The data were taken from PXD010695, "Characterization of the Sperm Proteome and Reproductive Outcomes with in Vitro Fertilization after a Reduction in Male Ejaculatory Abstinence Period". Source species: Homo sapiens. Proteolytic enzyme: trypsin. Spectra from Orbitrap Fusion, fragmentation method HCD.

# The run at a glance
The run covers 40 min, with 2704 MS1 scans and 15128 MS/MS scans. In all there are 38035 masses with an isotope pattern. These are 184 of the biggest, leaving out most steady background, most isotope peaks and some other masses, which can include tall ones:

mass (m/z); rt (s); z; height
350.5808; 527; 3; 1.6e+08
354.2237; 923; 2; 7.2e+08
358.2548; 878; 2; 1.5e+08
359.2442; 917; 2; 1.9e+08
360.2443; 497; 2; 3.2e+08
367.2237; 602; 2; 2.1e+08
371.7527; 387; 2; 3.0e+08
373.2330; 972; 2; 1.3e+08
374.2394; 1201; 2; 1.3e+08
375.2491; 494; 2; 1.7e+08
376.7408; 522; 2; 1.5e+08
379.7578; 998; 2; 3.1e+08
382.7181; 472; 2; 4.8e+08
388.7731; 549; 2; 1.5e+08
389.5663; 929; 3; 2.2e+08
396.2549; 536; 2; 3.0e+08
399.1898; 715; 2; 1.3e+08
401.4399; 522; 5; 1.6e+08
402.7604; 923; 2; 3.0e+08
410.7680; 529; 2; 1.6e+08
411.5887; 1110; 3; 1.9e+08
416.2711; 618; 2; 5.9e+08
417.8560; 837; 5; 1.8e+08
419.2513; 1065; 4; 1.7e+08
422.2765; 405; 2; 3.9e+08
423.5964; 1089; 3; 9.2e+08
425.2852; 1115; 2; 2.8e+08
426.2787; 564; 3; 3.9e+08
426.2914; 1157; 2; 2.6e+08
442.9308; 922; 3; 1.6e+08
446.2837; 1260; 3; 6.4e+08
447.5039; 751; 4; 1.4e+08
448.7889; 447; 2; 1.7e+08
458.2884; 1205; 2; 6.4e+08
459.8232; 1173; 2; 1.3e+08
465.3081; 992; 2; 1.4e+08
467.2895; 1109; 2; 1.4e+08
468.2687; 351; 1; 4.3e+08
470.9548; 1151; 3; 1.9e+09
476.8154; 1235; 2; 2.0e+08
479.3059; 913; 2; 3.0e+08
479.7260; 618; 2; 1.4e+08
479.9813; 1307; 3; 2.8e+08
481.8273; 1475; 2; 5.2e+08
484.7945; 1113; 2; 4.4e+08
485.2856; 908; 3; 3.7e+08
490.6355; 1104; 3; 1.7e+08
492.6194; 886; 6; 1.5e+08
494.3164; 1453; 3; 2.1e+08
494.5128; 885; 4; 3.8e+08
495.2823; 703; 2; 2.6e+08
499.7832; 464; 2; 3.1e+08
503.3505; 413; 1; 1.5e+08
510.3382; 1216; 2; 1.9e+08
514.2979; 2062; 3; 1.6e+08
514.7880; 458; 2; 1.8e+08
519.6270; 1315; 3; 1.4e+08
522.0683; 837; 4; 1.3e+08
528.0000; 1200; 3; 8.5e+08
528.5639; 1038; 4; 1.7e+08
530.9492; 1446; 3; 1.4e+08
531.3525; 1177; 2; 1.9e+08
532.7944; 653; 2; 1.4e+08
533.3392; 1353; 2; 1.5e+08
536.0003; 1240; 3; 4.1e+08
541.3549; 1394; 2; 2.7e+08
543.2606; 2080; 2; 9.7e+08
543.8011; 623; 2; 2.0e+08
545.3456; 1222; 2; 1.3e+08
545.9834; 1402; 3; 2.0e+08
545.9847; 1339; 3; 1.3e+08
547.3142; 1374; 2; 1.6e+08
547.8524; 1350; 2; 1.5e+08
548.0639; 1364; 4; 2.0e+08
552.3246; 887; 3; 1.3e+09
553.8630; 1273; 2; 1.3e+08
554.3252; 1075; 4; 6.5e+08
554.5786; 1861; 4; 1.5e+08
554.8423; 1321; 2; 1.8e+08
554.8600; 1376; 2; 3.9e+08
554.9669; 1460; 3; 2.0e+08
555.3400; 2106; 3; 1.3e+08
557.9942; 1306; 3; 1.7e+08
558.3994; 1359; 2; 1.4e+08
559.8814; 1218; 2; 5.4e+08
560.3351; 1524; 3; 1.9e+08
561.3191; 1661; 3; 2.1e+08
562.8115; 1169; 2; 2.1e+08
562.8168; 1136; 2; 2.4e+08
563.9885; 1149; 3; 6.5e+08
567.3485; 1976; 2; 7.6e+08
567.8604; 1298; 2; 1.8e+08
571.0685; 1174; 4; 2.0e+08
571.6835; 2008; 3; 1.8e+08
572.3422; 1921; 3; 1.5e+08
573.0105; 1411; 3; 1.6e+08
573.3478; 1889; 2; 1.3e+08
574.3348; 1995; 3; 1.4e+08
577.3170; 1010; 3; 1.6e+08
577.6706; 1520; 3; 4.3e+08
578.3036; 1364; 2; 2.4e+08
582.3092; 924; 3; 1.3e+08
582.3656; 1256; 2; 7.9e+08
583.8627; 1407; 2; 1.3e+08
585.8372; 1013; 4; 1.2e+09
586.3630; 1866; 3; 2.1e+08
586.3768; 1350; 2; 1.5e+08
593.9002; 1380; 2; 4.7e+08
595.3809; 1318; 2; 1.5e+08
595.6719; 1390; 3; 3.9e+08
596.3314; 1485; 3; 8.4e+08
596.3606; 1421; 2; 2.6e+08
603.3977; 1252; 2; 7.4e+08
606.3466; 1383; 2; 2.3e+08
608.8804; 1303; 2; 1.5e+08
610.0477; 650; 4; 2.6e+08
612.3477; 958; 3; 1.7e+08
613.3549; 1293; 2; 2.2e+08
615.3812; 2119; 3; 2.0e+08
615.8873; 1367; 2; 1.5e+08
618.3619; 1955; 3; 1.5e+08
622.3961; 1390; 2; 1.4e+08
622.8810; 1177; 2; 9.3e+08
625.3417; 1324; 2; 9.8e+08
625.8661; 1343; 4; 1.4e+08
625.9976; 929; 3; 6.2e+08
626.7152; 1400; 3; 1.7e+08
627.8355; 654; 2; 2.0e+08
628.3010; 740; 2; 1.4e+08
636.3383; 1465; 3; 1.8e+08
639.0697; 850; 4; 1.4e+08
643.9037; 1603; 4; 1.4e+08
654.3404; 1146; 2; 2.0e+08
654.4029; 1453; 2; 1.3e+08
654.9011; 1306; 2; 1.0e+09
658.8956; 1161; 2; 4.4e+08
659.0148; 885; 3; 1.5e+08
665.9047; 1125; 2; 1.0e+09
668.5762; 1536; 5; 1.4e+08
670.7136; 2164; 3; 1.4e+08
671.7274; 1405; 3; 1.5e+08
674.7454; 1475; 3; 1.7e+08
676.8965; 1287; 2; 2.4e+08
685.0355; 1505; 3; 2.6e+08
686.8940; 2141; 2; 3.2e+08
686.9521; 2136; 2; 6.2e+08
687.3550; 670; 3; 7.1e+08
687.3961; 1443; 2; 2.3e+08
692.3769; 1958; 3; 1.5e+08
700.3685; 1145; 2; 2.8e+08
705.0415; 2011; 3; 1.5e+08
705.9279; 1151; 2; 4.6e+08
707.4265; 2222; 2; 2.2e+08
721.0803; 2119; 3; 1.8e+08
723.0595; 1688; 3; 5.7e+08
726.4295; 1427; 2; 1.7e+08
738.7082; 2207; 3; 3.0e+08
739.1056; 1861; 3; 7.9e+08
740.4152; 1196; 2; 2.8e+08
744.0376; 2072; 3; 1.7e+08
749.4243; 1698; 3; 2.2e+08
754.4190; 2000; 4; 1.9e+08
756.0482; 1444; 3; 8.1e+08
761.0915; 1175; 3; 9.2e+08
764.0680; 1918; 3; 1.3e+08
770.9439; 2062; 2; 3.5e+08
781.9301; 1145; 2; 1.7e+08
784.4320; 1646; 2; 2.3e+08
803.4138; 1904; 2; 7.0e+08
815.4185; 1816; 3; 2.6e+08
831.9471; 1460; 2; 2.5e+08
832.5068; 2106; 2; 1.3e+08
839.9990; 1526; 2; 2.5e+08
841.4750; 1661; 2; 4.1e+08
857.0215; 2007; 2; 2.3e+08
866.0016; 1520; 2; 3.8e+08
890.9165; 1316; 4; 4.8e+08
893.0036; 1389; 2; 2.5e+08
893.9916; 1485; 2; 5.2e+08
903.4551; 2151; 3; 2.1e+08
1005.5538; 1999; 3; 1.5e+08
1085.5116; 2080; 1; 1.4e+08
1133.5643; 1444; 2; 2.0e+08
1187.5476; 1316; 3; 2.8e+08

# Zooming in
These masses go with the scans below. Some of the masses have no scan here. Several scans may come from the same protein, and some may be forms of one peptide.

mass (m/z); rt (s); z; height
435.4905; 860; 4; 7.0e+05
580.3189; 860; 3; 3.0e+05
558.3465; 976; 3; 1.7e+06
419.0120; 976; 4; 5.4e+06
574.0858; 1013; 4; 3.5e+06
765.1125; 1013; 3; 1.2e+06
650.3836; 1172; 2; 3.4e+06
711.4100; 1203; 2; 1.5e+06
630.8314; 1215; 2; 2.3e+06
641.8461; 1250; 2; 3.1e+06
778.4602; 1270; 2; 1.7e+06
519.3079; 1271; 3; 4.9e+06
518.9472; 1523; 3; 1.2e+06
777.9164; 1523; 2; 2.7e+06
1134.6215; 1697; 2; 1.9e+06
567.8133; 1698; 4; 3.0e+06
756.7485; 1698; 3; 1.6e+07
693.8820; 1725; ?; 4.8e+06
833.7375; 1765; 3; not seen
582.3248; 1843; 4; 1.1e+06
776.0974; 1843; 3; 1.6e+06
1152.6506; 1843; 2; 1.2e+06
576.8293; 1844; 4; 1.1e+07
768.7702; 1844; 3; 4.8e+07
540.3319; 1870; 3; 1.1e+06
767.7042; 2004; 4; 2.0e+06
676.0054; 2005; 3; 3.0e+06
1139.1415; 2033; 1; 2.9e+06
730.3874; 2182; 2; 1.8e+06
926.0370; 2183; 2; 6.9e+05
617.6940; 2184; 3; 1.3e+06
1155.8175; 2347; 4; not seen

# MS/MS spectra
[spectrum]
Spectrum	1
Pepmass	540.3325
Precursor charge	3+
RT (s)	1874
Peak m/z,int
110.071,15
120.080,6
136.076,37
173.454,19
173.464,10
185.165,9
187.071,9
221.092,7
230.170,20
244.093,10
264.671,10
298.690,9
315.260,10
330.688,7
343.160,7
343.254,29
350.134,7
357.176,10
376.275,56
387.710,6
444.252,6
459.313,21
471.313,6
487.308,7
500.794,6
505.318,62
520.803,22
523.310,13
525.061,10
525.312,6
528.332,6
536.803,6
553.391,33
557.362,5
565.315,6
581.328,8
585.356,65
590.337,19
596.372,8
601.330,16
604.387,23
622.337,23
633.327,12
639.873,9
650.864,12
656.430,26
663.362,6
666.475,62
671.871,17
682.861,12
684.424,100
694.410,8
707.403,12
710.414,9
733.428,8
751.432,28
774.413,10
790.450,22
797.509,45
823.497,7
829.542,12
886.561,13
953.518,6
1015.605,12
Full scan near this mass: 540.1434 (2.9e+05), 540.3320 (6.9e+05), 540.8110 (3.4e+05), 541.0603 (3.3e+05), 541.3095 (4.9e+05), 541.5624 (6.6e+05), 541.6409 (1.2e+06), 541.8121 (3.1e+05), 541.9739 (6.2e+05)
Candidates, best first: {"[TMT6plex]-IPILYGEVEK[TMT6plex]": "99%"}
Assigned peaks: 505.32: y2, 666.48: b4, 376.28: y1, 136.08: imm. Y, 553.39: b3, 343.25: b1, 604.39: y3, 790.45: y5, 230.17: tag ion, 886.56: b6, 1015.61: b7, 829.54: b5, 315.26: a1, 733.43: y4, 487.31: y2-H2O, 350.13: internal YGE, 953.52: y6

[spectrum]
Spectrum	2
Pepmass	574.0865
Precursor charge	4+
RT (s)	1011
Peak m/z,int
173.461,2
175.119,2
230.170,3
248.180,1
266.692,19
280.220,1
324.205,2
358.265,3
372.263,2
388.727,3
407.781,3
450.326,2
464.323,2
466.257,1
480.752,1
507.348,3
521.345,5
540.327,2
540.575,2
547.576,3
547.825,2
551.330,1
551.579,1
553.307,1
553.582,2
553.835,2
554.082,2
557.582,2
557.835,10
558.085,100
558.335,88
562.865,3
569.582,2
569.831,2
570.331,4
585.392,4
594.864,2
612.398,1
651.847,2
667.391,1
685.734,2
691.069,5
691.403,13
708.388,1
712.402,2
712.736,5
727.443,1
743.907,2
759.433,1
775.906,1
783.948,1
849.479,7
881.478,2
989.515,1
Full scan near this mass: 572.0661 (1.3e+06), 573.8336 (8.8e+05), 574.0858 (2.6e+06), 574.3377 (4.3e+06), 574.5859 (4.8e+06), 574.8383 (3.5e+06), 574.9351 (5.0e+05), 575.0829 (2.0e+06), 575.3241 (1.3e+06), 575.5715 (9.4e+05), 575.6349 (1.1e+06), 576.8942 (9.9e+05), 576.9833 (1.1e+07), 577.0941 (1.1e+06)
Candidates, best first: {"[TMT6plex]-K[TMT6plex]GVAINM[Oxidation]VTEEDK[TMT6plex]R": "99%"}
Assigned peaks: 558.09: prec-CH4SO⁴⁺, 558.34: prec-CH4SO⁴⁺ isotope, 266.69: y2²⁺, 521.35: b6²⁺, 407.78: b4²⁺, 230.17: tag ion, 388.73: y4²⁺, 569.58: prec-H2O⁴⁺, 881.48: b12²⁺, 569.83: prec-NH3⁴⁺, 464.32: b5²⁺, 372.26: b3²⁺, 743.91: y11-CH4SO²⁺, 324.21: y3²⁺, 175.12: y1, 594.86: b7²⁺, 775.91: y11²⁺, 553.31: y7²⁺, 989.52: y6-NH3

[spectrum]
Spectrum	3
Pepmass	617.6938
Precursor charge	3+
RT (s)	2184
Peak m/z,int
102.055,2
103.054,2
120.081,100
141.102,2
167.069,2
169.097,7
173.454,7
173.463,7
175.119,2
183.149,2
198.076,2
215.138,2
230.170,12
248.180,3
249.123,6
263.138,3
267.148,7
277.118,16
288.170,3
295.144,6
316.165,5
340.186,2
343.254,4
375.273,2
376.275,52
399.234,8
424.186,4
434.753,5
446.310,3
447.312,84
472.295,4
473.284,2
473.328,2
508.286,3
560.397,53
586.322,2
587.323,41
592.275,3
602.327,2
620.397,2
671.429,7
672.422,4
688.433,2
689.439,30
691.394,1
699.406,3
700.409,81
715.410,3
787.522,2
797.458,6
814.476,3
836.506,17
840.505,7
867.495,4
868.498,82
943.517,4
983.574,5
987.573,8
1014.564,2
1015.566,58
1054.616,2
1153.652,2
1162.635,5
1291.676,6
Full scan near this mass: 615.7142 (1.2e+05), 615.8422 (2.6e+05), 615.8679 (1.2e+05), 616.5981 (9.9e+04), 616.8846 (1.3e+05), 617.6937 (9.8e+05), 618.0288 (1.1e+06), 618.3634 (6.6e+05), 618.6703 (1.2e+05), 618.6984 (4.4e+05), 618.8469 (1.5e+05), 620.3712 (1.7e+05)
Candidates, best first: {"[TMT6plex]-LEDIPAFFELAK[TMT6plex]": "99%"}
Assigned peaks: 120.08: imm. F, 447.31: y2, 868.50: b6, 700.41: b4, 1015.57: b7, 560.40: y3, 376.28: y1, 587.32: b3, 689.44: y4, 836.51: y5, 277.12: internal FE, 230.17: tag ion, 987.57: a7, 169.10: internal PA, 671.43: y4-H2O, 267.15: internal FF-CO, 840.51: a6, 1291.68: b9, 249.12: internal FE-CO, 797.46: b5, 295.14: internal FF, 1162.64: b8, 983.57: y6, 316.17: internal PAF, 424.19: internal FFE, 472.30: b2, 343.25: b1, 592.28: internal PAFFE, 102.06: imm. E, 1054.62: y7, 141.10: internal PA-CO

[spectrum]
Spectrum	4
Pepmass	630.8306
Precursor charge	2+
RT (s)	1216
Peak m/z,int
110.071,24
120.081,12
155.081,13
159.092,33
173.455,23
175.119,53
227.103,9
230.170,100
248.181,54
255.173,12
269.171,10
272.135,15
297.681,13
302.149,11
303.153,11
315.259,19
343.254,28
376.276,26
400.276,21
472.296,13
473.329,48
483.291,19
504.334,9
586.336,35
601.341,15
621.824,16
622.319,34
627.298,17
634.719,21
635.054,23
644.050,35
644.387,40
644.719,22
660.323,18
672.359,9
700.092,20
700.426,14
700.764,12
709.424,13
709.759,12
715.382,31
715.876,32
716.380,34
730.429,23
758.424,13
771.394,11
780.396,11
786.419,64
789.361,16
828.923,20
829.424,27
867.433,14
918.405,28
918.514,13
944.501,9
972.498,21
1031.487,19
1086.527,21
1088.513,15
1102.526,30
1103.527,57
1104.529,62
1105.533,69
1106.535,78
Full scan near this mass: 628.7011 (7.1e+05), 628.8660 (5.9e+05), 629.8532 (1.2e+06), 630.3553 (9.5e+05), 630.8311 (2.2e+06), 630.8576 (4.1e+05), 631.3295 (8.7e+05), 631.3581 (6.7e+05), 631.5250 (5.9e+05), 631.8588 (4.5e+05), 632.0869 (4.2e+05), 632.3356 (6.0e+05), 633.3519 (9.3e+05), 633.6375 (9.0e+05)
Candidates, best first: {"[TMT6plex]-LEENAWNR": "99%"}
Assigned peaks: 230.17: tag ion, 786.42: b5, 175.12: y1, 622.32: prec-NH3²⁺, 159.09: imm. W, 715.38: b4, 918.41: y7, 343.25: b1, 972.50: b6, 315.26: a1, 660.32: y5, 621.82: prec-H2O²⁺, 789.36: y6, 601.34: b3, 272.14: y2-NH3, 472.30: b2, 758.42: a5, 944.50: a6

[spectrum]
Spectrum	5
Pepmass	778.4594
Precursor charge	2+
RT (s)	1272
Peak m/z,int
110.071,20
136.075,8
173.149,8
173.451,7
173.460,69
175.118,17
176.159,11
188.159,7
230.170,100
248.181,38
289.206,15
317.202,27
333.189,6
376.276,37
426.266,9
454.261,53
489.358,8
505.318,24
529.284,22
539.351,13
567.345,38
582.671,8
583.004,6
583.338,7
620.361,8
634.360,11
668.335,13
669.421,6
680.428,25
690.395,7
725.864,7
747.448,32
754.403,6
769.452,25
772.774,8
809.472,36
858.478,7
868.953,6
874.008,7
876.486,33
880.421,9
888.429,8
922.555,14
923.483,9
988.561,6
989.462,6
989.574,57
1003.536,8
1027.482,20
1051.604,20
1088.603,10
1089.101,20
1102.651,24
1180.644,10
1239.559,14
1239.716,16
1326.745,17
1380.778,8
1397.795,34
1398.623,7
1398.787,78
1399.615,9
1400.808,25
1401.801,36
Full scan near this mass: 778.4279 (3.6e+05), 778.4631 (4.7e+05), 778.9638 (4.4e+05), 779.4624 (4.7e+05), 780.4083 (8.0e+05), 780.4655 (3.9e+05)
Candidates, best first: {"[TMT6plex]-SHILELEEK[TMT6plex]": "99%"}
Assigned peaks: 230.17: tag ion, 989.57: y6, 454.26: b2, 567.35: b3, 376.28: y1, 809.47: b5, 876.49: y5, 747.45: y4, 317.20: b1, 680.43: b4, 769.45: prec-H2O²⁺, 505.32: y2, 1102.65: y7, 1051.60: b7, 110.07: imm. H, 1239.72: y8, 289.21: a1, 922.56: b6, 539.35: a3, 634.36: y3, 1180.64: b8, 426.27: a2, 620.36: y8²⁺, 858.48: y5-H2O

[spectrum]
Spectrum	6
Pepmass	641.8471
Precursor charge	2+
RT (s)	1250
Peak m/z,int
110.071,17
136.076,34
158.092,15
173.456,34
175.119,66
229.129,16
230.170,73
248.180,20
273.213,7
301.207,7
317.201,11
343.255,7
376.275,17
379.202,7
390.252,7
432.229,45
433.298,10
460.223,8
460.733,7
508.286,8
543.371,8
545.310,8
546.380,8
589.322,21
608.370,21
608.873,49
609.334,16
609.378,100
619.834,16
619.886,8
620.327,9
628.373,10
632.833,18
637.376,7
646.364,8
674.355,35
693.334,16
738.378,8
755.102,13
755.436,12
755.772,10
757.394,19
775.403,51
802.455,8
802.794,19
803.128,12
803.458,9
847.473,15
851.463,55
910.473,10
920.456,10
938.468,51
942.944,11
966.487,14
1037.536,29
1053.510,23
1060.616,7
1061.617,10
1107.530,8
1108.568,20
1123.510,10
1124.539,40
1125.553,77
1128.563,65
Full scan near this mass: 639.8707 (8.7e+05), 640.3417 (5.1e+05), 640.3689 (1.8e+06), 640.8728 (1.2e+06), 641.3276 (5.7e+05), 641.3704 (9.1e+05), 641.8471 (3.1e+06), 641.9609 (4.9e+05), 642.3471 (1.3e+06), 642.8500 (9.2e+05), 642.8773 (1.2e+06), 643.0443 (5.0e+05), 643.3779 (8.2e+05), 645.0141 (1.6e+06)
Candidates, best first: {"[TMT6plex]-SDLETYVAR": "99%"}
Assigned peaks: 230.17: tag ion, 175.12: y1, 851.46: y7, 938.47: b6, 775.40: b5, 432.23: b2, 674.36: b4, 136.08: imm. Y, 1037.54: b7, 1108.57: b8, 757.39: b5-H2O, 632.83: prec-H2O²⁺, 229.13: y2-NH3, 609.33: y5, 158.09: y1-NH3, 966.49: y8, 317.20: b1, 920.46: b6-H2O, 910.47: a6, 508.29: y4, 545.31: b3, 646.36: a4, 738.38: y6

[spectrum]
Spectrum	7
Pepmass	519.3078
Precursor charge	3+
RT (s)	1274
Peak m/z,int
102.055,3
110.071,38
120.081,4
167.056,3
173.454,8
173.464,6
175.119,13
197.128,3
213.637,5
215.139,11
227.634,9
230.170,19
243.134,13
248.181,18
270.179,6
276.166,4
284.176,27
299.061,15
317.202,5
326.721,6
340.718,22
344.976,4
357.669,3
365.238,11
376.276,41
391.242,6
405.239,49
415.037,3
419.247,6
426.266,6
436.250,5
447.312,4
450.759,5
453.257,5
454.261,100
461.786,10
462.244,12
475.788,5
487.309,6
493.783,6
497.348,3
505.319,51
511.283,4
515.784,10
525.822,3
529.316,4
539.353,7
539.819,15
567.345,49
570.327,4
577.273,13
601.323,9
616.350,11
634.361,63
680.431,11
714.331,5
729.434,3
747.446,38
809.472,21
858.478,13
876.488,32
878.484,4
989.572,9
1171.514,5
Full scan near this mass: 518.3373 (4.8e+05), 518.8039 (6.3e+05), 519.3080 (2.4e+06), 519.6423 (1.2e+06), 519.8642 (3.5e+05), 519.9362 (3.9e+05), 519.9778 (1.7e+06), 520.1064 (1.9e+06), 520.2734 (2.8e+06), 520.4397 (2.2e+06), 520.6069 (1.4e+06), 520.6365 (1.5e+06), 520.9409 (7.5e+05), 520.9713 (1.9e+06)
Same neutral mass as scan 5, in a different charge state and at about the same time. Shared peaks include scan 5's b4, b5, y1, y2, y3, y4, y5 and y6.
Candidates, best first: {"[TMT6plex]-SHILELEEK[TMT6plex]": "99%"}
Assigned peaks: 454.26: b2, 634.36: y3, 505.32: y2, 405.24: b5²⁺, 567.35: b3, 376.28: y1, 110.07: imm. H, 747.45: y4, 876.49: y5, 284.18: b3²⁺, 340.72: b4²⁺, 809.47: b5, 230.17: tag ion, 243.13: internal LE, 858.48: y5-H2O, 680.43: b4, 215.14: internal LE-CO, 616.35: y3-H2O, 461.79: b6²⁺, 227.63: b2²⁺, 989.57: y6, 539.35: a3, 426.27: a2, 487.31: y2-H2O, 317.20: b1, 436.25: b2-H2O, 102.06: imm. E, 729.43: y4-H2O

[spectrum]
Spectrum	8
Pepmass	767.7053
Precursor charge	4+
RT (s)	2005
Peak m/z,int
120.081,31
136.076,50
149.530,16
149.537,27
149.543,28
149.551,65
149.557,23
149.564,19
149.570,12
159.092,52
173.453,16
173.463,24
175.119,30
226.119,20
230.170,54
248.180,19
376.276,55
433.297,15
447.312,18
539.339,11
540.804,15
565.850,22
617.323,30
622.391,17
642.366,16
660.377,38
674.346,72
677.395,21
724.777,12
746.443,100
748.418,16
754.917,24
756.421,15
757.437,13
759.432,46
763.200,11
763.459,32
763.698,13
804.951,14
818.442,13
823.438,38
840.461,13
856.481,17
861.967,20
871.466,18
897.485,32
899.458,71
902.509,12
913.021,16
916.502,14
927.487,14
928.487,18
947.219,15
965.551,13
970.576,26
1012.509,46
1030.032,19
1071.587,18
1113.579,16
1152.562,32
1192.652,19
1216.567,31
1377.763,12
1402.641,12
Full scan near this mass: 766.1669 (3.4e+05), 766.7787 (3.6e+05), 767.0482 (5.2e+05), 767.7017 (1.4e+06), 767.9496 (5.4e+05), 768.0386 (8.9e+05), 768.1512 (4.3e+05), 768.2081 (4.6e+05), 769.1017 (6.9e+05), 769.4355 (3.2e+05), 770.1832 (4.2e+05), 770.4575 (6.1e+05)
Candidates, best first: {"[TMT6plex]-SK[TMT6plex]LQSQLLSLEK[TMT6plex]EVEEYK[TMT6plex]": "90%"}
Assigned peaks: 376.28: y1, 230.17: tag ion, 136.08: imm. Y, 565.85: b6²⁺, 622.39: b7²⁺, 856.48: y10²⁺, 913.02: y11²⁺, 756.42: y8²⁺, 724.78: b13³⁺, 763.20: prec-H2O⁴⁺, 539.34: y2

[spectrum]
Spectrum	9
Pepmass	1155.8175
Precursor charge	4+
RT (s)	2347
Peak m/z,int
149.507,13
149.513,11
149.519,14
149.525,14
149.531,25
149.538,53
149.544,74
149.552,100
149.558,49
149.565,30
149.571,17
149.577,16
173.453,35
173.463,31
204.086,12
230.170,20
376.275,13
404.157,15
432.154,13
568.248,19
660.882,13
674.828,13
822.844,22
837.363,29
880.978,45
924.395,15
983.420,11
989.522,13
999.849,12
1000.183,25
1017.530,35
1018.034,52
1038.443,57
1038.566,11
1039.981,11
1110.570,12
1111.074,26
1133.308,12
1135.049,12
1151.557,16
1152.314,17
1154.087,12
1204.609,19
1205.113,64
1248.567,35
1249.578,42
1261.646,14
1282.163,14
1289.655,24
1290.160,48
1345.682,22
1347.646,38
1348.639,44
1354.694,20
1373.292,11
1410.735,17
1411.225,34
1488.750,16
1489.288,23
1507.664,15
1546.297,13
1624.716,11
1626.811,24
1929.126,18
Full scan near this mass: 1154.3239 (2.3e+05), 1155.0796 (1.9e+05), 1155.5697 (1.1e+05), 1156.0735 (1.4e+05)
Candidates, best first: unidentified

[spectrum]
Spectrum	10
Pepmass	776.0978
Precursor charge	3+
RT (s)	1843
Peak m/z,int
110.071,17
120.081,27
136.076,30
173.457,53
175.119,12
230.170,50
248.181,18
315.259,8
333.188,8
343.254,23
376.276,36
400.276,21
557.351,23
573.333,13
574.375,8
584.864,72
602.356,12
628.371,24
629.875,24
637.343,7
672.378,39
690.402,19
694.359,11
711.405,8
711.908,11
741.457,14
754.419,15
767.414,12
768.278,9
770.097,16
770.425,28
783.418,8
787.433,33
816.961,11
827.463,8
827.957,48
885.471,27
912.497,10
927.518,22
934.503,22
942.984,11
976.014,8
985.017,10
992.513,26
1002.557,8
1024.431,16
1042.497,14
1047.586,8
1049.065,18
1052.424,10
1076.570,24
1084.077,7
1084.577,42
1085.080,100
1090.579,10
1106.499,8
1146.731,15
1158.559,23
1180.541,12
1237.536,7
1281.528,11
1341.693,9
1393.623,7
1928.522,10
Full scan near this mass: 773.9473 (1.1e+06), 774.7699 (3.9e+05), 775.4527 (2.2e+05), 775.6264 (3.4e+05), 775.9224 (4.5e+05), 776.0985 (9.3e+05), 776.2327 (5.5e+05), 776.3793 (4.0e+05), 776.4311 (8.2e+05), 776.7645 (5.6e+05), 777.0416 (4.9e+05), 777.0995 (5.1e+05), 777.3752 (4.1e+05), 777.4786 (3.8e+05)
Candidates, best first: {"[TMT6plex]-IVDDWANDGWGLK[TMT6plex]K[TMT6plex] plus a sodium ion in place of a proton (+21.982 Da), site not determined": "40%"}
Assigned peaks: 230.17: tag ion, 827.96: y10²⁺, 672.38: b4, 376.28: y1, 770.43: prec-NH3³⁺, 885.47: y11²⁺, 992.51: y13²⁺, 343.25: b1, 557.35: b3, 690.40: y8-H2O²⁺, 770.10: prec-H2O³⁺, 1146.73: y6, 1180.54: b8, 942.98: y12²⁺, 315.26: a1, 976.01: b13²⁺

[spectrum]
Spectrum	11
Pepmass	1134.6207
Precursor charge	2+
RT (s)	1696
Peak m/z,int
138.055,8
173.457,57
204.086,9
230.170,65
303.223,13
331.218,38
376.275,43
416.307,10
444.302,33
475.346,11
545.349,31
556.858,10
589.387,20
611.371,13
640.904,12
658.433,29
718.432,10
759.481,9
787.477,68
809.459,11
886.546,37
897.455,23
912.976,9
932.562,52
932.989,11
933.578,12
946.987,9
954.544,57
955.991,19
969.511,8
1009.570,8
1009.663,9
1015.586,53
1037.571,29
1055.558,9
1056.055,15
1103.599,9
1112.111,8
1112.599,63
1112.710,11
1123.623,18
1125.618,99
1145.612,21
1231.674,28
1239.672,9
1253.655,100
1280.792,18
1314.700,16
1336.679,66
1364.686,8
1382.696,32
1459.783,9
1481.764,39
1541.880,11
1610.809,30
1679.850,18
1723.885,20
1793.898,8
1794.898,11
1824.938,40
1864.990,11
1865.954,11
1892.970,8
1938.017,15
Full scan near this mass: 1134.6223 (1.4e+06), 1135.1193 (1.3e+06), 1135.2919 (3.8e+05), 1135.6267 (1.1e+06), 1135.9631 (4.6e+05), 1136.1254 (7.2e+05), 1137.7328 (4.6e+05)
Candidates, best first: {"[TMT6plex]-TITLEVEPSDTIENVK[TMT6plex] with a sodium ion in place of a proton (+21.982 Da) (unlocalised)": "90%"}
Assigned peaks: 1253.66: y9, 1125.62: prec-H2O²⁺, 787.48: b5, 1336.68: b10, 230.17: tag ion, 1015.59: b7, 932.56: y6, 376.28: y1, 1824.94: y14, 1481.76: y11, 331.22: b1, 886.55: b6, 444.30: b2, 1382.70: y10, 545.35: b3, 1610.81: y12, 658.43: b4, 589.39: y3, 1723.89: y13, 1679.85: b13, 1938.02: y15, 303.22: a1, 475.35: y2, 1794.90: b14 isotope, 718.43: y4, 416.31: a2, 759.48: a5, 912.98: y14²⁺, 1793.90: b14, 1892.97: b15, 969.51: y15²⁺, 1364.69: y10-H2O

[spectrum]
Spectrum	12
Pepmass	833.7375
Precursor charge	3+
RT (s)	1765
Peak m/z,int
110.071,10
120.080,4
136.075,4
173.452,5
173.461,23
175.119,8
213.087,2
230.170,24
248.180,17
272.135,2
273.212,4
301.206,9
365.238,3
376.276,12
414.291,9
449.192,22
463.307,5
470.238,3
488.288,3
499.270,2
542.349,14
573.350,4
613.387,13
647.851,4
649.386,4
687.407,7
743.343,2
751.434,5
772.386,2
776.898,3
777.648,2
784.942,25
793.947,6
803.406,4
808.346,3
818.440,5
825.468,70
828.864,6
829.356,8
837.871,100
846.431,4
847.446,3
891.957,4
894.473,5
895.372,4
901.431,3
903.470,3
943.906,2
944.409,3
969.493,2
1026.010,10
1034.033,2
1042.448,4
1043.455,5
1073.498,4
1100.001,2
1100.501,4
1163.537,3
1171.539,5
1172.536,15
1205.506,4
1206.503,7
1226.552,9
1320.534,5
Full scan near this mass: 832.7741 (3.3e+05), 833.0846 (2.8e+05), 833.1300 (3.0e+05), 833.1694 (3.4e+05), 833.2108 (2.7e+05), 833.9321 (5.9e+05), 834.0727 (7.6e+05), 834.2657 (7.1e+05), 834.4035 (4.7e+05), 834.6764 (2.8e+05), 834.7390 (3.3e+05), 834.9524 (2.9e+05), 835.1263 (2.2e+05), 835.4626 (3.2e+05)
Candidates, best first: {"[TMT6plex]-ALQAPDPTRDYFSLMDC[Carbamidomethyl]NR": "99%"}
Assigned peaks: 837.87: y13²⁺, 825.47: b6, 230.17: tag ion, 449.19: y3, 542.35: b3, 613.39: b4, 1026.01: b16²⁺, 414.29: b2, 301.21: b1, 175.12: y1, 829.36: y13-NH3²⁺, 828.86: y13-H2O²⁺, 1043.46: y17²⁺, 1320.53: y10, 136.08: imm. Y, 895.37: y7, 120.08: imm. F, 846.43: b13²⁺, 1205.51: y9, 647.85: b10²⁺, 273.21: a1, 1042.45: y8, 1100.50: y18²⁺ isotope, 470.24: internal DPTR, 944.41: y15²⁺ isotope, 808.35: y6, 1100.00: y18²⁺, 272.14: y2-NH3, 943.91: y15²⁺, 213.09: internal PD

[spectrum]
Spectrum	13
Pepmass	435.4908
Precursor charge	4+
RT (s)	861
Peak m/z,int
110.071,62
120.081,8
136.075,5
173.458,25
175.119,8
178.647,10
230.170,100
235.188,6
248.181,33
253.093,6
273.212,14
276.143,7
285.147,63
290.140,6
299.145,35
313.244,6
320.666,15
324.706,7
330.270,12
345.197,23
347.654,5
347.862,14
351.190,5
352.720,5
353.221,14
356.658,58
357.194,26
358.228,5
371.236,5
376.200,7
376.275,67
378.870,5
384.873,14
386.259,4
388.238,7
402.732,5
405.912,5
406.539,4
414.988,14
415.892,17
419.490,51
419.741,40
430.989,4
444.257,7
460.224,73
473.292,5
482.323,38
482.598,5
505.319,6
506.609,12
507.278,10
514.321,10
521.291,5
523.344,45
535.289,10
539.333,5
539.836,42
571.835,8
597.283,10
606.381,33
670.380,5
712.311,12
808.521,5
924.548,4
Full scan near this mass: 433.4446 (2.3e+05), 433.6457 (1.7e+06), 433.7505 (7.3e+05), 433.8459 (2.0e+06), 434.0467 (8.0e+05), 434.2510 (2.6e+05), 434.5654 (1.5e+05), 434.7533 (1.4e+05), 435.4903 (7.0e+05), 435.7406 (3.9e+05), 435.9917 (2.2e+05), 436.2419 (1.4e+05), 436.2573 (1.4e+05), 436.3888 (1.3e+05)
Candidates, best first: {"[TMT6plex]-DDHDK[TMT6plex]M[Oxidation]FK[TMT6plex]": "99%"}
Assigned peaks: 230.17: tag ion, 460.22: b2, 376.28: y1, 110.07: imm. H, 356.66: b4²⁺, 419.49: prec-CH4SO⁴⁺, 523.34: y2, 539.84: y5-CH4SO²⁺, 419.74: prec-CH4SO⁴⁺ isotope, 482.32: y4-CH4SO²⁺, 299.15: b3²⁺, 606.38: y3-CH4SO, 357.19: b5³⁺, 345.20: b1, 712.31: b4, 597.28: b3, 535.29: b5²⁺, 514.32: y4²⁺, 571.84: y5²⁺, 120.08: imm. F, 290.14: b3-H2O²⁺, 670.38: y3, 347.65: b4-H2O²⁺, 430.99: prec-H2O⁴⁺

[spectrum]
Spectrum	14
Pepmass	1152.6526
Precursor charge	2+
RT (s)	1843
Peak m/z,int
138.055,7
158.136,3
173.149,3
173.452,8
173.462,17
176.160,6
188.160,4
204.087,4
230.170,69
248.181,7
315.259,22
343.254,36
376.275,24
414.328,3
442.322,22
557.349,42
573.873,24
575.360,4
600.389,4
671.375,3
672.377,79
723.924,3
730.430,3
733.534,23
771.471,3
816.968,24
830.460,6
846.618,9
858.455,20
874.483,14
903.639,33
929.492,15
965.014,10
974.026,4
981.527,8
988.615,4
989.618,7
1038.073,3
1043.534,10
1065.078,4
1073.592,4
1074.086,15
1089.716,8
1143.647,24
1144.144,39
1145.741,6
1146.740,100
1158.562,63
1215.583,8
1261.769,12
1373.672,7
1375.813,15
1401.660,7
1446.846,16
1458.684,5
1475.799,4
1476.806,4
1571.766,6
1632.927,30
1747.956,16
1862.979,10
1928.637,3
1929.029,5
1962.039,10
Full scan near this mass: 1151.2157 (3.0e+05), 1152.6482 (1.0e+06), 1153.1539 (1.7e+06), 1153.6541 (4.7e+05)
Candidates, best first: {"[TMT6plex]-IVDDWANDGWGLK[TMT6plex]K[TMT6plex]": "99%"}
Assigned peaks: 1146.74: y6, 672.38: b4, 230.17: tag ion, 1158.56: b8, 557.35: b3, 1144.14: prec-NH3²⁺, 343.25: b1, 903.64: y4, 1632.93: y10, 1143.65: prec-H2O²⁺, 816.97: y10²⁺, 376.28: y1, 733.53: y2, 315.26: a1, 442.32: b2, 858.46: b5, 1747.96: y11, 1446.85: y9, 1375.81: y8, 929.49: b6, 874.48: y11²⁺, 1261.77: y7, 1862.98: y12, 1962.04: y13, 1043.53: b7, 965.01: b13²⁺, 846.62: y3, 981.53: y13²⁺, 1089.72: y5, 1215.58: b9, 1401.66: b10, 1373.67: a10, 1571.77: b12, 830.46: a5, 1458.68: b11, 1929.03: b13, 723.92: y9²⁺, 414.33: a2

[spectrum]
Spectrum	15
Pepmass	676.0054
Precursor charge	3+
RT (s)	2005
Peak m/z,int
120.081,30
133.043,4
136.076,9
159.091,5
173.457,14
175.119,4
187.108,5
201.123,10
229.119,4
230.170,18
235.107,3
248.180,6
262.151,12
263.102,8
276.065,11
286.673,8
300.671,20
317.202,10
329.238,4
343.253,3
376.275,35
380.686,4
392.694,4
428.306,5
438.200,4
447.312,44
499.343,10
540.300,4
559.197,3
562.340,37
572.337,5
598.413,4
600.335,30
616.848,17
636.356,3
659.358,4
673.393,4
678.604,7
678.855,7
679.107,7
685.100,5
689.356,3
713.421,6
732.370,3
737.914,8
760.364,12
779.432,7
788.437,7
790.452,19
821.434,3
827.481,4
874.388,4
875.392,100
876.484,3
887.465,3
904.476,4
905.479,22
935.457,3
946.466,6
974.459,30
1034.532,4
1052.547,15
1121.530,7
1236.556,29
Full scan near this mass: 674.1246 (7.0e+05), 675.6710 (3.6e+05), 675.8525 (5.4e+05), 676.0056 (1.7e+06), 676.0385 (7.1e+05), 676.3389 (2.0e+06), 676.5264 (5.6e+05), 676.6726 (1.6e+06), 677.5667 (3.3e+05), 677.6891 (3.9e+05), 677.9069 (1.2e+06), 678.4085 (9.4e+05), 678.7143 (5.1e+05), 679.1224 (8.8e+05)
Candidates, best first: {"[TMT6plex]-SPWC[Carbamidomethyl]DVFDIDDAK[TMT6plex]": "99%"}
Assigned peaks: 875.39: b5, 447.31: y2, 562.34: y3, 376.28: y1, 974.46: b6, 600.34: b3, 120.08: imm. F, 1236.56: b8, 905.48: y6, 790.45: y5, 230.17: tag ion, 1052.55: y7, 760.36: b4, 276.07: internal C[Carbamidomethyl]D, 201.12: internal DI-CO, 317.20: b1, 263.10: internal FD, 1121.53: b7, 946.47: a6, 572.34: a3, 159.09: imm. W, 659.36: y4-H2O, 229.12: internal DI, 1034.53: y7-H2O, 133.04: imm. C(cam), 235.11: internal FD-CO, 732.37: a4, 559.20: internal PWC[Carbamidomethyl]D, 887.47: y6-H2O

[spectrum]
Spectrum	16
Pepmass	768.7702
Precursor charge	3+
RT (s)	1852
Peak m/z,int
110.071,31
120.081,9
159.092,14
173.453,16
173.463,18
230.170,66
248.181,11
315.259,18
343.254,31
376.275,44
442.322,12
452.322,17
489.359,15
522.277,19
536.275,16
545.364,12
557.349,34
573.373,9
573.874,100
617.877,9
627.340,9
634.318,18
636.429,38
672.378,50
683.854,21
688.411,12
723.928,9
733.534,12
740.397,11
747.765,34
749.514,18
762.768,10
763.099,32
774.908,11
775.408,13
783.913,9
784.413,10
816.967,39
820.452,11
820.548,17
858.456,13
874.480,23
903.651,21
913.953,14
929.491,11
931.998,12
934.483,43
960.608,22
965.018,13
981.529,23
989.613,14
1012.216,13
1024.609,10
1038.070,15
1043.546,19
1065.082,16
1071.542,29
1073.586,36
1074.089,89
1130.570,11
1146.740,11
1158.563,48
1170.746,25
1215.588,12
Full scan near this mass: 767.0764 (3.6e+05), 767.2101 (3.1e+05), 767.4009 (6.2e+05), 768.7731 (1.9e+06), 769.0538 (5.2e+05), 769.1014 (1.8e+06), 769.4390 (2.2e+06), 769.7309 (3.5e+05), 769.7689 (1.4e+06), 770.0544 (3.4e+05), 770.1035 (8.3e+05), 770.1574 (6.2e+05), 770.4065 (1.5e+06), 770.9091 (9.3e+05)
The same neutral mass as scan 14, in a different charge state and at about the same time. Recurring here: scan 14's b13²⁺, y1, y2, y6, y9²⁺, y10²⁺, y11²⁺ and y13²⁺.
Candidates, best first: {"[TMT6plex]-IVDDWANDGWGLK[TMT6plex]K[TMT6plex]": "99%"}
Assigned peaks: 573.87: y6²⁺, 230.17: tag ion, 672.38: b4, 1158.56: b8, 376.28: y1, 816.97: y10²⁺, 557.35: b3, 763.10: prec-NH3³⁺, 343.25: b1, 981.53: y13²⁺, 874.48: y11²⁺, 1043.55: b7, 315.26: a1, 452.32: y4²⁺, 159.09: imm. W, 858.46: b5, 965.02: b13²⁺, 688.41: y8²⁺, 932.00: y12²⁺, 1215.59: b9, 733.53: y2, 442.32: b2, 545.36: y5²⁺, 1130.57: a8, 929.49: b6, 1146.74: y6, 762.77: prec-H2O³⁺, 723.93: y9²⁺

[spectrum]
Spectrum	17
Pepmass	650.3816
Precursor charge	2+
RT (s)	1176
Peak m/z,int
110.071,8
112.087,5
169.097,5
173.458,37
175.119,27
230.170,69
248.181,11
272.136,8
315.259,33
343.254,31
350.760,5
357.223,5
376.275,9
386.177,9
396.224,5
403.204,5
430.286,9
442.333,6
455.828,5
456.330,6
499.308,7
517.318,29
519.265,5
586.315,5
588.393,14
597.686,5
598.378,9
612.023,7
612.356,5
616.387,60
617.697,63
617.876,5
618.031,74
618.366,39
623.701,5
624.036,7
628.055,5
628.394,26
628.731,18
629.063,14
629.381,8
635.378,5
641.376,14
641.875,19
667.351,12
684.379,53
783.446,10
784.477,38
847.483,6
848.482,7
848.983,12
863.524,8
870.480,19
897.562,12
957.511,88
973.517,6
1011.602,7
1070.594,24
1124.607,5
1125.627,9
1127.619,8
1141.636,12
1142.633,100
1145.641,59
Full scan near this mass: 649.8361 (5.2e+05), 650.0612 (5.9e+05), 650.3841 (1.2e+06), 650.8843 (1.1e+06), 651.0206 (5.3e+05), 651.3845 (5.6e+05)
Candidates, best first: {"[TMT6plex]-ISSVPAINNR": "99%"}
Assigned peaks: 957.51: y9, 230.17: tag ion, 616.39: b4, 684.38: y6, 784.48: b6, 315.26: a1, 343.25: b1, 517.32: b3, 175.12: y1, 641.88: prec-NH3²⁺, 870.48: y8, 588.39: a4, 641.38: prec-H2O²⁺, 897.56: b7, 667.35: y6-NH3, 783.45: y7, 430.29: b2, 386.18: y3-NH3, 598.38: b4-H2O, 272.14: y2-NH3, 499.31: b3-H2O, 1011.60: b8, 112.09: imm. R-NH3, 403.20: y3, 169.10: internal PA, 396.22: internal PAIN

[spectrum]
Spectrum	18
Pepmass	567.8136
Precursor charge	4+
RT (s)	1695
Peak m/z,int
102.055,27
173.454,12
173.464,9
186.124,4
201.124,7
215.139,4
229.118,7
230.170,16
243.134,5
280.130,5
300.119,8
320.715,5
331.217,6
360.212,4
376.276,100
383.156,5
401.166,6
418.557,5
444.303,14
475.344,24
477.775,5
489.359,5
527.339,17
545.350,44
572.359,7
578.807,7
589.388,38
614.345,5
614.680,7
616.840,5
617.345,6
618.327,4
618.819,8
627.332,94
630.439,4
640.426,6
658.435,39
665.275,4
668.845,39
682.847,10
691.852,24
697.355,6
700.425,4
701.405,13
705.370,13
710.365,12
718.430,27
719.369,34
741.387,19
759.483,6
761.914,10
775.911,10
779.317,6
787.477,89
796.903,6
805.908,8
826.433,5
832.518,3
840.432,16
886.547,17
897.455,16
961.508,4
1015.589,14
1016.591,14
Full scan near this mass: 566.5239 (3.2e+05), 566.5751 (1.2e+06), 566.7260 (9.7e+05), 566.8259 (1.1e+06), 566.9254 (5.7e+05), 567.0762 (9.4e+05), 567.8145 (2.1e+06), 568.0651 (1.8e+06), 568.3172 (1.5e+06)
Same neutral mass as scan 11, at another charge and at about the same time. The peaks in common include scan 11's b4, b5, b6, b7, y1, y2, y3 and y4.
Candidates, best first: {"[TMT6plex]-TITLEVEPSDTIENVK[TMT6plex] + a sodium ion in place of a proton (+21.982 Da) (site open)": "90%"}
Assigned peaks: 376.28: y1, 627.33: y9²⁺, 787.48: b5, 545.35: b3, 658.44: b4, 589.39: y3, 718.43: y4, 102.06: imm. E, 475.34: y2, 691.85: y10²⁺, 741.39: y11²⁺, 527.34: b3-H2O, 886.55: b6, 230.17: tag ion, 1016.59: b7 isotope, 1015.59: b7, 444.30: b2, 701.41: y4-NH3, 682.85: y10-H2O²⁺, 618.82: y9-NH3²⁺, 805.91: y12²⁺, 201.12: internal EV-CO, 572.36: y3-NH3, 229.12: internal EV, 578.81: y8²⁺, 640.43: b4-H2O, 331.22: b1, 759.48: a5, 796.90: y12-H2O²⁺, 243.13: internal LE, 618.33: y9-H2O²⁺, 700.43: y4-H2O, 630.44: a4, 215.14: internal IT, 665.28: internal PSD[Cation:Na]TIE

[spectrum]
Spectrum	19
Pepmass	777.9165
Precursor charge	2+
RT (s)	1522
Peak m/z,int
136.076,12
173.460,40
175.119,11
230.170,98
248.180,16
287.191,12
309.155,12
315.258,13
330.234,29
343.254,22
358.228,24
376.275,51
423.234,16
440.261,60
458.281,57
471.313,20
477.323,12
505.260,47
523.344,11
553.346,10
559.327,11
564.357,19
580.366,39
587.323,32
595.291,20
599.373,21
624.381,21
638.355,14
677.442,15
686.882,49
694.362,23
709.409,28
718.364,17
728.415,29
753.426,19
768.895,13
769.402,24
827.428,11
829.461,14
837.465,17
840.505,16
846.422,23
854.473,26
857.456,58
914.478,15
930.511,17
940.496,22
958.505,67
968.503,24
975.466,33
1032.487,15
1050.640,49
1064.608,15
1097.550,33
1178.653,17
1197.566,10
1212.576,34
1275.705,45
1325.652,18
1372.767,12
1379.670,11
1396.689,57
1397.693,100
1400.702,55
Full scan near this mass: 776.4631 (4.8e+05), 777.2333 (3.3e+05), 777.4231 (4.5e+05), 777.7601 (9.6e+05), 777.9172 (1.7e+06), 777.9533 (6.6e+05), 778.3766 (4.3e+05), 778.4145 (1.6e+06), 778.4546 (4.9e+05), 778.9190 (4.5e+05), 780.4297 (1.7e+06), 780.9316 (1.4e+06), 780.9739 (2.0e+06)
Candidates, best first: {"[TMT6plex]-LDEMQEGFK[TMT6plex]": "99%"}
Assigned peaks: 230.17: tag ion, 458.28: b2, 376.28: y1, 580.37: y3, 1212.58: y8, 975.47: b6, 1097.55: y7, 587.32: b3, 709.41: y4, 769.40: prec-NH3²⁺, 968.50: y6, 846.42: b5, 343.25: b1, 837.47: y5, 718.36: b4, 1032.49: b7, 315.26: a1, 523.34: y2, 559.33: a3
Further peaks fit a co-eluting peptide: [TMT6plex]-QLQEETPPGGPLTEALPPAR/3 at m/z 777.42, with 175.12: y1, 440.26: y4, 471.31: b2, 553.35: y5, 599.37: b3, 624.38: y6, 728.42: b4, 753.43: y7, 854.47: y8, 857.46: b5, 958.51: b6, 1064.61: y10, 1178.65: y12, 1275.71: y13

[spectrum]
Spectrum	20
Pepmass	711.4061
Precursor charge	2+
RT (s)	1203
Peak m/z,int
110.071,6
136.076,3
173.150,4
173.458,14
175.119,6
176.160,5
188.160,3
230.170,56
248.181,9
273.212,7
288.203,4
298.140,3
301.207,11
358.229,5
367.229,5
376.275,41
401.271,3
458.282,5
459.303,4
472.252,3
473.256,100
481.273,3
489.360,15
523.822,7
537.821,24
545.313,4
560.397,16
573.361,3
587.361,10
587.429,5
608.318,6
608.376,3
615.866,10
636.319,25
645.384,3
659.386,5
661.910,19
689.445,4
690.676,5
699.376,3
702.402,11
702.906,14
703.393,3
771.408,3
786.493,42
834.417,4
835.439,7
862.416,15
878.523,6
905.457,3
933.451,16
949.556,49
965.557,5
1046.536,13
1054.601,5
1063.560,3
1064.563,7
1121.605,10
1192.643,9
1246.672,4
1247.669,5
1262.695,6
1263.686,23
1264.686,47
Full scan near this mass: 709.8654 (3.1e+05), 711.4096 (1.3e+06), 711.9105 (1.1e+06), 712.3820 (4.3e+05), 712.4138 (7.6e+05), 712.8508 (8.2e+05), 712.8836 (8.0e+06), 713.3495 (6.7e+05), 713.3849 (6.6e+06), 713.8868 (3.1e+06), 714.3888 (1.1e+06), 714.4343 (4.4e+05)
Candidates, best first: {"[TMT6plex]-AGDYPEAIK[TMT6plex]": "99%"}
Assigned peaks: 473.26: b3, 230.17: tag ion, 949.56: y6, 786.49: y5, 376.28: y1, 636.32: b4, 933.45: b7, 560.40: y3, 489.36: y2, 862.42: b6, 702.91: prec-H2O²⁺ isotope, 1046.54: b8, 702.40: prec-H2O²⁺, 301.21: b1, 1121.61: y8, 273.21: a1, 358.23: b2, 834.42: a6, 689.45: y4, 905.46: a7, 298.14: internal PEA, 136.08: imm. Y

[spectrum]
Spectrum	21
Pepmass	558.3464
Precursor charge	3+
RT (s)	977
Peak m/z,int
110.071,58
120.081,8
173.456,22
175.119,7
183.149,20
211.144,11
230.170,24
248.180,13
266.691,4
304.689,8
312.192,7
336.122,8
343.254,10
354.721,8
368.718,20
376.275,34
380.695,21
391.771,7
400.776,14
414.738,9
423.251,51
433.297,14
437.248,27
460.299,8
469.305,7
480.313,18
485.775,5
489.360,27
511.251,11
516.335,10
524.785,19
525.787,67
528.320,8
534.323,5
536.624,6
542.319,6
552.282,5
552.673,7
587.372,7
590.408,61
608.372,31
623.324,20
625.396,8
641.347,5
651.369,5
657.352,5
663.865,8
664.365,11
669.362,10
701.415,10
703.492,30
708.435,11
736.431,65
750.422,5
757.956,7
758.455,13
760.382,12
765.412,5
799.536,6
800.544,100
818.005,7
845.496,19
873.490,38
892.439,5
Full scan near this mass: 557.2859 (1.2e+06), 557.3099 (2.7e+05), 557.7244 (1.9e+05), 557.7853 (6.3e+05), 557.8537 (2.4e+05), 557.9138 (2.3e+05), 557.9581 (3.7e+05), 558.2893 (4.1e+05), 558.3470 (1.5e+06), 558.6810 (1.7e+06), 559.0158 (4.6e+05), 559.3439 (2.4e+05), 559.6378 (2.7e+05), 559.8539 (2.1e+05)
Candidates, best first: {"[TMT6plex]-LHQQHPLTLK[TMT6plex]": "99%"}
Assigned peaks: 800.54: y5, 736.43: b4, 590.41: y3, 110.07: imm. H, 873.49: b5, 376.28: y1, 608.37: b3, 703.49: y4, 489.36: y2, 437.25: b5²⁺, 230.17: tag ion, 368.72: b4²⁺, 183.15: internal PL-CO, 845.50: a5, 480.31: b2, 400.78: y5²⁺, 708.44: a4, 211.14: internal PL, 343.25: b1, 304.69: b3²⁺, 460.30: y6-H2O²⁺, 312.19: internal PLT, 552.67: prec-NH3³⁺, 469.31: y6²⁺, 391.77: y5-H2O²⁺, 542.32: b7²⁺, 485.78: b6²⁺

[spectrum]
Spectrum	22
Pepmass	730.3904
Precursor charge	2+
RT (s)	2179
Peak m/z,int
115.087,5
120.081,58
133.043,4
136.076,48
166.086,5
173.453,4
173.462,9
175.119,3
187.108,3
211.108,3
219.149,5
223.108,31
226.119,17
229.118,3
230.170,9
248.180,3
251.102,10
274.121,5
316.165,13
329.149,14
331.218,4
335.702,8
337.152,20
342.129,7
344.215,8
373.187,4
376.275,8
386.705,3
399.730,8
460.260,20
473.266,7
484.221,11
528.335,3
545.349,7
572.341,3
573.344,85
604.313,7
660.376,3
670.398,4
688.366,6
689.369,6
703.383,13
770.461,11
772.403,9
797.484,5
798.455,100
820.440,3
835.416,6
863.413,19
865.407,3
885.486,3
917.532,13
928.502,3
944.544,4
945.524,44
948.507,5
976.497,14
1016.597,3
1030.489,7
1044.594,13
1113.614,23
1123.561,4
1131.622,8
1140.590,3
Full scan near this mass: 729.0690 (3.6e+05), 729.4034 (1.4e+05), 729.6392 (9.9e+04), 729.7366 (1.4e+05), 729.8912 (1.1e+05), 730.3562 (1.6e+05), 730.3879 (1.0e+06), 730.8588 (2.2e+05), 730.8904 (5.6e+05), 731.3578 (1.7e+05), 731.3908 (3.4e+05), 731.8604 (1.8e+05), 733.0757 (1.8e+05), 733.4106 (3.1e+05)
Candidates, best first: {"[TMT6plex]-TELPQFVSYF": "99%"}
Assigned peaks: 798.46: b5, 573.34: b3, 120.08: imm. F, 136.08: imm. Y, 945.52: b6, 223.11: internal SY-CO, 1113.61: b8-H2O, 460.26: b2, 226.12: internal PQ, 329.15: y2, 917.53: a6, 1044.59: b7, 770.46: a5, 251.10: internal SY, 230.17: tag ion, 1131.62: b8, 545.35: a3, 166.09: y1, 670.40: b4, 373.19: internal PQF, 331.22: b1, 1016.60: a7, 928.50: b6-NH3, 187.11: internal VS

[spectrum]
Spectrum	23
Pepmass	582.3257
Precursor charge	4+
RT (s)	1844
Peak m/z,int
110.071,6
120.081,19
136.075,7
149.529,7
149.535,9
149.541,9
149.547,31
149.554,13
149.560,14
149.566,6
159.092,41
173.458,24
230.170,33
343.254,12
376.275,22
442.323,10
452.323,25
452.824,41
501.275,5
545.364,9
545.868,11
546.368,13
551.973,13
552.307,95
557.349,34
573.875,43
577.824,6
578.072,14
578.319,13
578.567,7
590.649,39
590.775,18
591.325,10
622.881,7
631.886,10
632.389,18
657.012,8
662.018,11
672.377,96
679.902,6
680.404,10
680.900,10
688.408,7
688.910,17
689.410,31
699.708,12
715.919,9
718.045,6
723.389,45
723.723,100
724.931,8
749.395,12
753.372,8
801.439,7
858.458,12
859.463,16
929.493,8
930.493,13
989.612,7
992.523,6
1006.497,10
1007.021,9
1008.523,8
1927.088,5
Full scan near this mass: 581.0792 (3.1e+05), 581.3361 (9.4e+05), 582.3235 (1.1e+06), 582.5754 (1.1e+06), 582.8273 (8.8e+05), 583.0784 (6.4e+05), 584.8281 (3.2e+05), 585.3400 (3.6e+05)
Against scan 14, this peptide measures about 21.98 Da heavier. Shared peaks include scan 14's b1, b2, b3, b4, b5, b6 and y1. Moved by the same mass, divided by the ion's charge: scan 14's y13²⁺ to 992.52.
Candidates, best first: {"[TMT6plex]-IVDDWANDGWGLK[TMT6plex]K[TMT6plex] and a sodium ion in place of a proton (+21.982 Da), position not fixed by the fragments": "90%"}
Assigned peaks: 672.38: b4, 552.31: y10³⁺, 573.88: y6²⁺, 159.09: imm. W, 590.65: y11³⁺, 557.35: b3, 230.17: tag ion, 452.32: y4²⁺, 376.28: y1, 578.07: prec-NH3⁴⁺, 578.32: prec-NH3⁴⁺ isotope, 546.37: y5²⁺ 2nd isotope, 343.25: b1, 858.46: b5, 545.87: y5²⁺ isotope, 662.02: y13³⁺, 442.32: b2, 545.36: y5²⁺, 929.49: b6, 578.57: prec-NH3⁴⁺ 2nd isotope, 992.52: y13²⁺, 577.82: prec-H2O⁴⁺

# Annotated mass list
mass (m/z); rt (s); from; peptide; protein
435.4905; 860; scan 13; [TMT6plex]-DDHDK[TMT6plex]M[Oxidation]FK[TMT6plex]; PSMB2
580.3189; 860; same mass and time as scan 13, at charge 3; [TMT6plex]-DDHDK[TMT6plex]M[Oxidation]FK[TMT6plex]; PSMB2
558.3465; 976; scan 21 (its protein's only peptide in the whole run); [TMT6plex]-LHQQHPLTLK[TMT6plex]; PRKCZ (rests on one peptide)
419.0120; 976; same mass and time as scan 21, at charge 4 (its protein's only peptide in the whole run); [TMT6plex]-LHQQHPLTLK[TMT6plex]; PRKCZ (rests on one peptide)
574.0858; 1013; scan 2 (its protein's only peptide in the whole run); [TMT6plex]-K[TMT6plex]GVAINM[Oxidation]VTEEDK[TMT6plex]R; EIF4A1 (rests on one peptide)
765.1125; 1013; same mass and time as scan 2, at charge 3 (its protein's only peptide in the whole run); [TMT6plex]-K[TMT6plex]GVAINM[Oxidation]VTEEDK[TMT6plex]R; EIF4A1 (rests on one peptide)
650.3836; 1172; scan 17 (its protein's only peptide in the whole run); [TMT6plex]-ISSVPAINNR; PRELP (rests on one peptide)
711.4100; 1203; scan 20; [TMT6plex]-AGDYPEAIK[TMT6plex]; TTC21A (or a close relative)
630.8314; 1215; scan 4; [TMT6plex]-LEENAWNR; CIMAP2
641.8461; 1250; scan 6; [TMT6plex]-SDLETYVAR; CIMAP2
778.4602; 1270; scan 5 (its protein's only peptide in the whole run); [TMT6plex]-SHILELEEK[TMT6plex]; TRIM38 (rests on one peptide)
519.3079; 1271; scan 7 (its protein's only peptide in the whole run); [TMT6plex]-SHILELEEK[TMT6plex]; TRIM38 (rests on one peptide)
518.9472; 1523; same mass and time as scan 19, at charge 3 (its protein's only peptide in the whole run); [TMT6plex]-LDEMQEGFK[TMT6plex]; GULP1 (rests on one peptide)
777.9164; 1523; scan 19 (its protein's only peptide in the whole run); [TMT6plex]-LDEMQEGFK[TMT6plex]; GULP1 (rests on one peptide)
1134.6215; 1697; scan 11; [TMT6plex]-TITLEVEPSDTIENVK[TMT6plex] with a sodium ion in place of a proton (+21.982 Da); the site is not settled; UBA52 (or a close relative)
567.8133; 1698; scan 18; [TMT6plex]-TITLEVEPSDTIENVK[TMT6plex] with a sodium ion in place of a proton (+21.982 Da); the site is not settled; UBA52 (or a close relative)
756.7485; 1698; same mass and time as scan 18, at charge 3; [TMT6plex]-TITLEVEPSDTIENVK[TMT6plex] plus a sodium ion in place of a proton (+21.982 Da), site not determined; UBA52 (or a close relative)
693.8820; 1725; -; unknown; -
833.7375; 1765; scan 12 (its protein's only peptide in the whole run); [TMT6plex]-ALQAPDPTRDYFSLMDC[Carbamidomethyl]NR; HSCB (rests on one peptide)
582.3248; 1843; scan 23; [TMT6plex]-IVDDWANDGWGLK[TMT6plex]K[TMT6plex] with a sodium ion in place of a proton (+21.982 Da) (unlocalised); CANX
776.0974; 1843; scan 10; [TMT6plex]-IVDDWANDGWGLK[TMT6plex]K[TMT6plex] plus a sodium ion in place of a proton (+21.982 Da), site not determined (only a guess); CANX, if the peptide is right
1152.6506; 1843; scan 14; [TMT6plex]-IVDDWANDGWGLK[TMT6plex]K[TMT6plex]; CANX
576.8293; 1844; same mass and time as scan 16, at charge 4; [TMT6plex]-IVDDWANDGWGLK[TMT6plex]K[TMT6plex]; CANX
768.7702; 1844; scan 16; [TMT6plex]-IVDDWANDGWGLK[TMT6plex]K[TMT6plex]; CANX
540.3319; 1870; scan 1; [TMT6plex]-IPILYGEVEK[TMT6plex]; MAT2B
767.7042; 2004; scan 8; [TMT6plex]-SK[TMT6plex]LQSQLLSLEK[TMT6plex]EVEEYK[TMT6plex]; DNM2
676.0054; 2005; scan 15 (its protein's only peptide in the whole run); [TMT6plex]-SPWC[Carbamidomethyl]DVFDIDDAK[TMT6plex]; MINPP1 (rests on one peptide)
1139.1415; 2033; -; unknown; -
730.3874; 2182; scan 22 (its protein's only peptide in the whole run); [TMT6plex]-TELPQFVSYF; TTLL12 (rests on one peptide)
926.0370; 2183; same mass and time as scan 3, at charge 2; [TMT6plex]-LEDIPAFFELAK[TMT6plex]; TTC21A (or a close relative)
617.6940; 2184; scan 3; [TMT6plex]-LEDIPAFFELAK[TMT6plex]; TTC21A (or a close relative)
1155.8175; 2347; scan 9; unknown; -

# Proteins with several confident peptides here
- Scans 3 and 20: 2 peptides of Isoform 5 of Tetratricopeptide repeat protein 21A (TTC21A, Q8NDW8-5). These scans cover residues 567-575 and 989-1000 of its 1302 residues. Each could also come from a close relative.
- Scans 4 and 6: 2 peptides of Ciliary microtubule-associated protein 2 (CIMAP2, Q3ZCV2). These scans cover residues 179-186 and 219-227 of its 418 residues.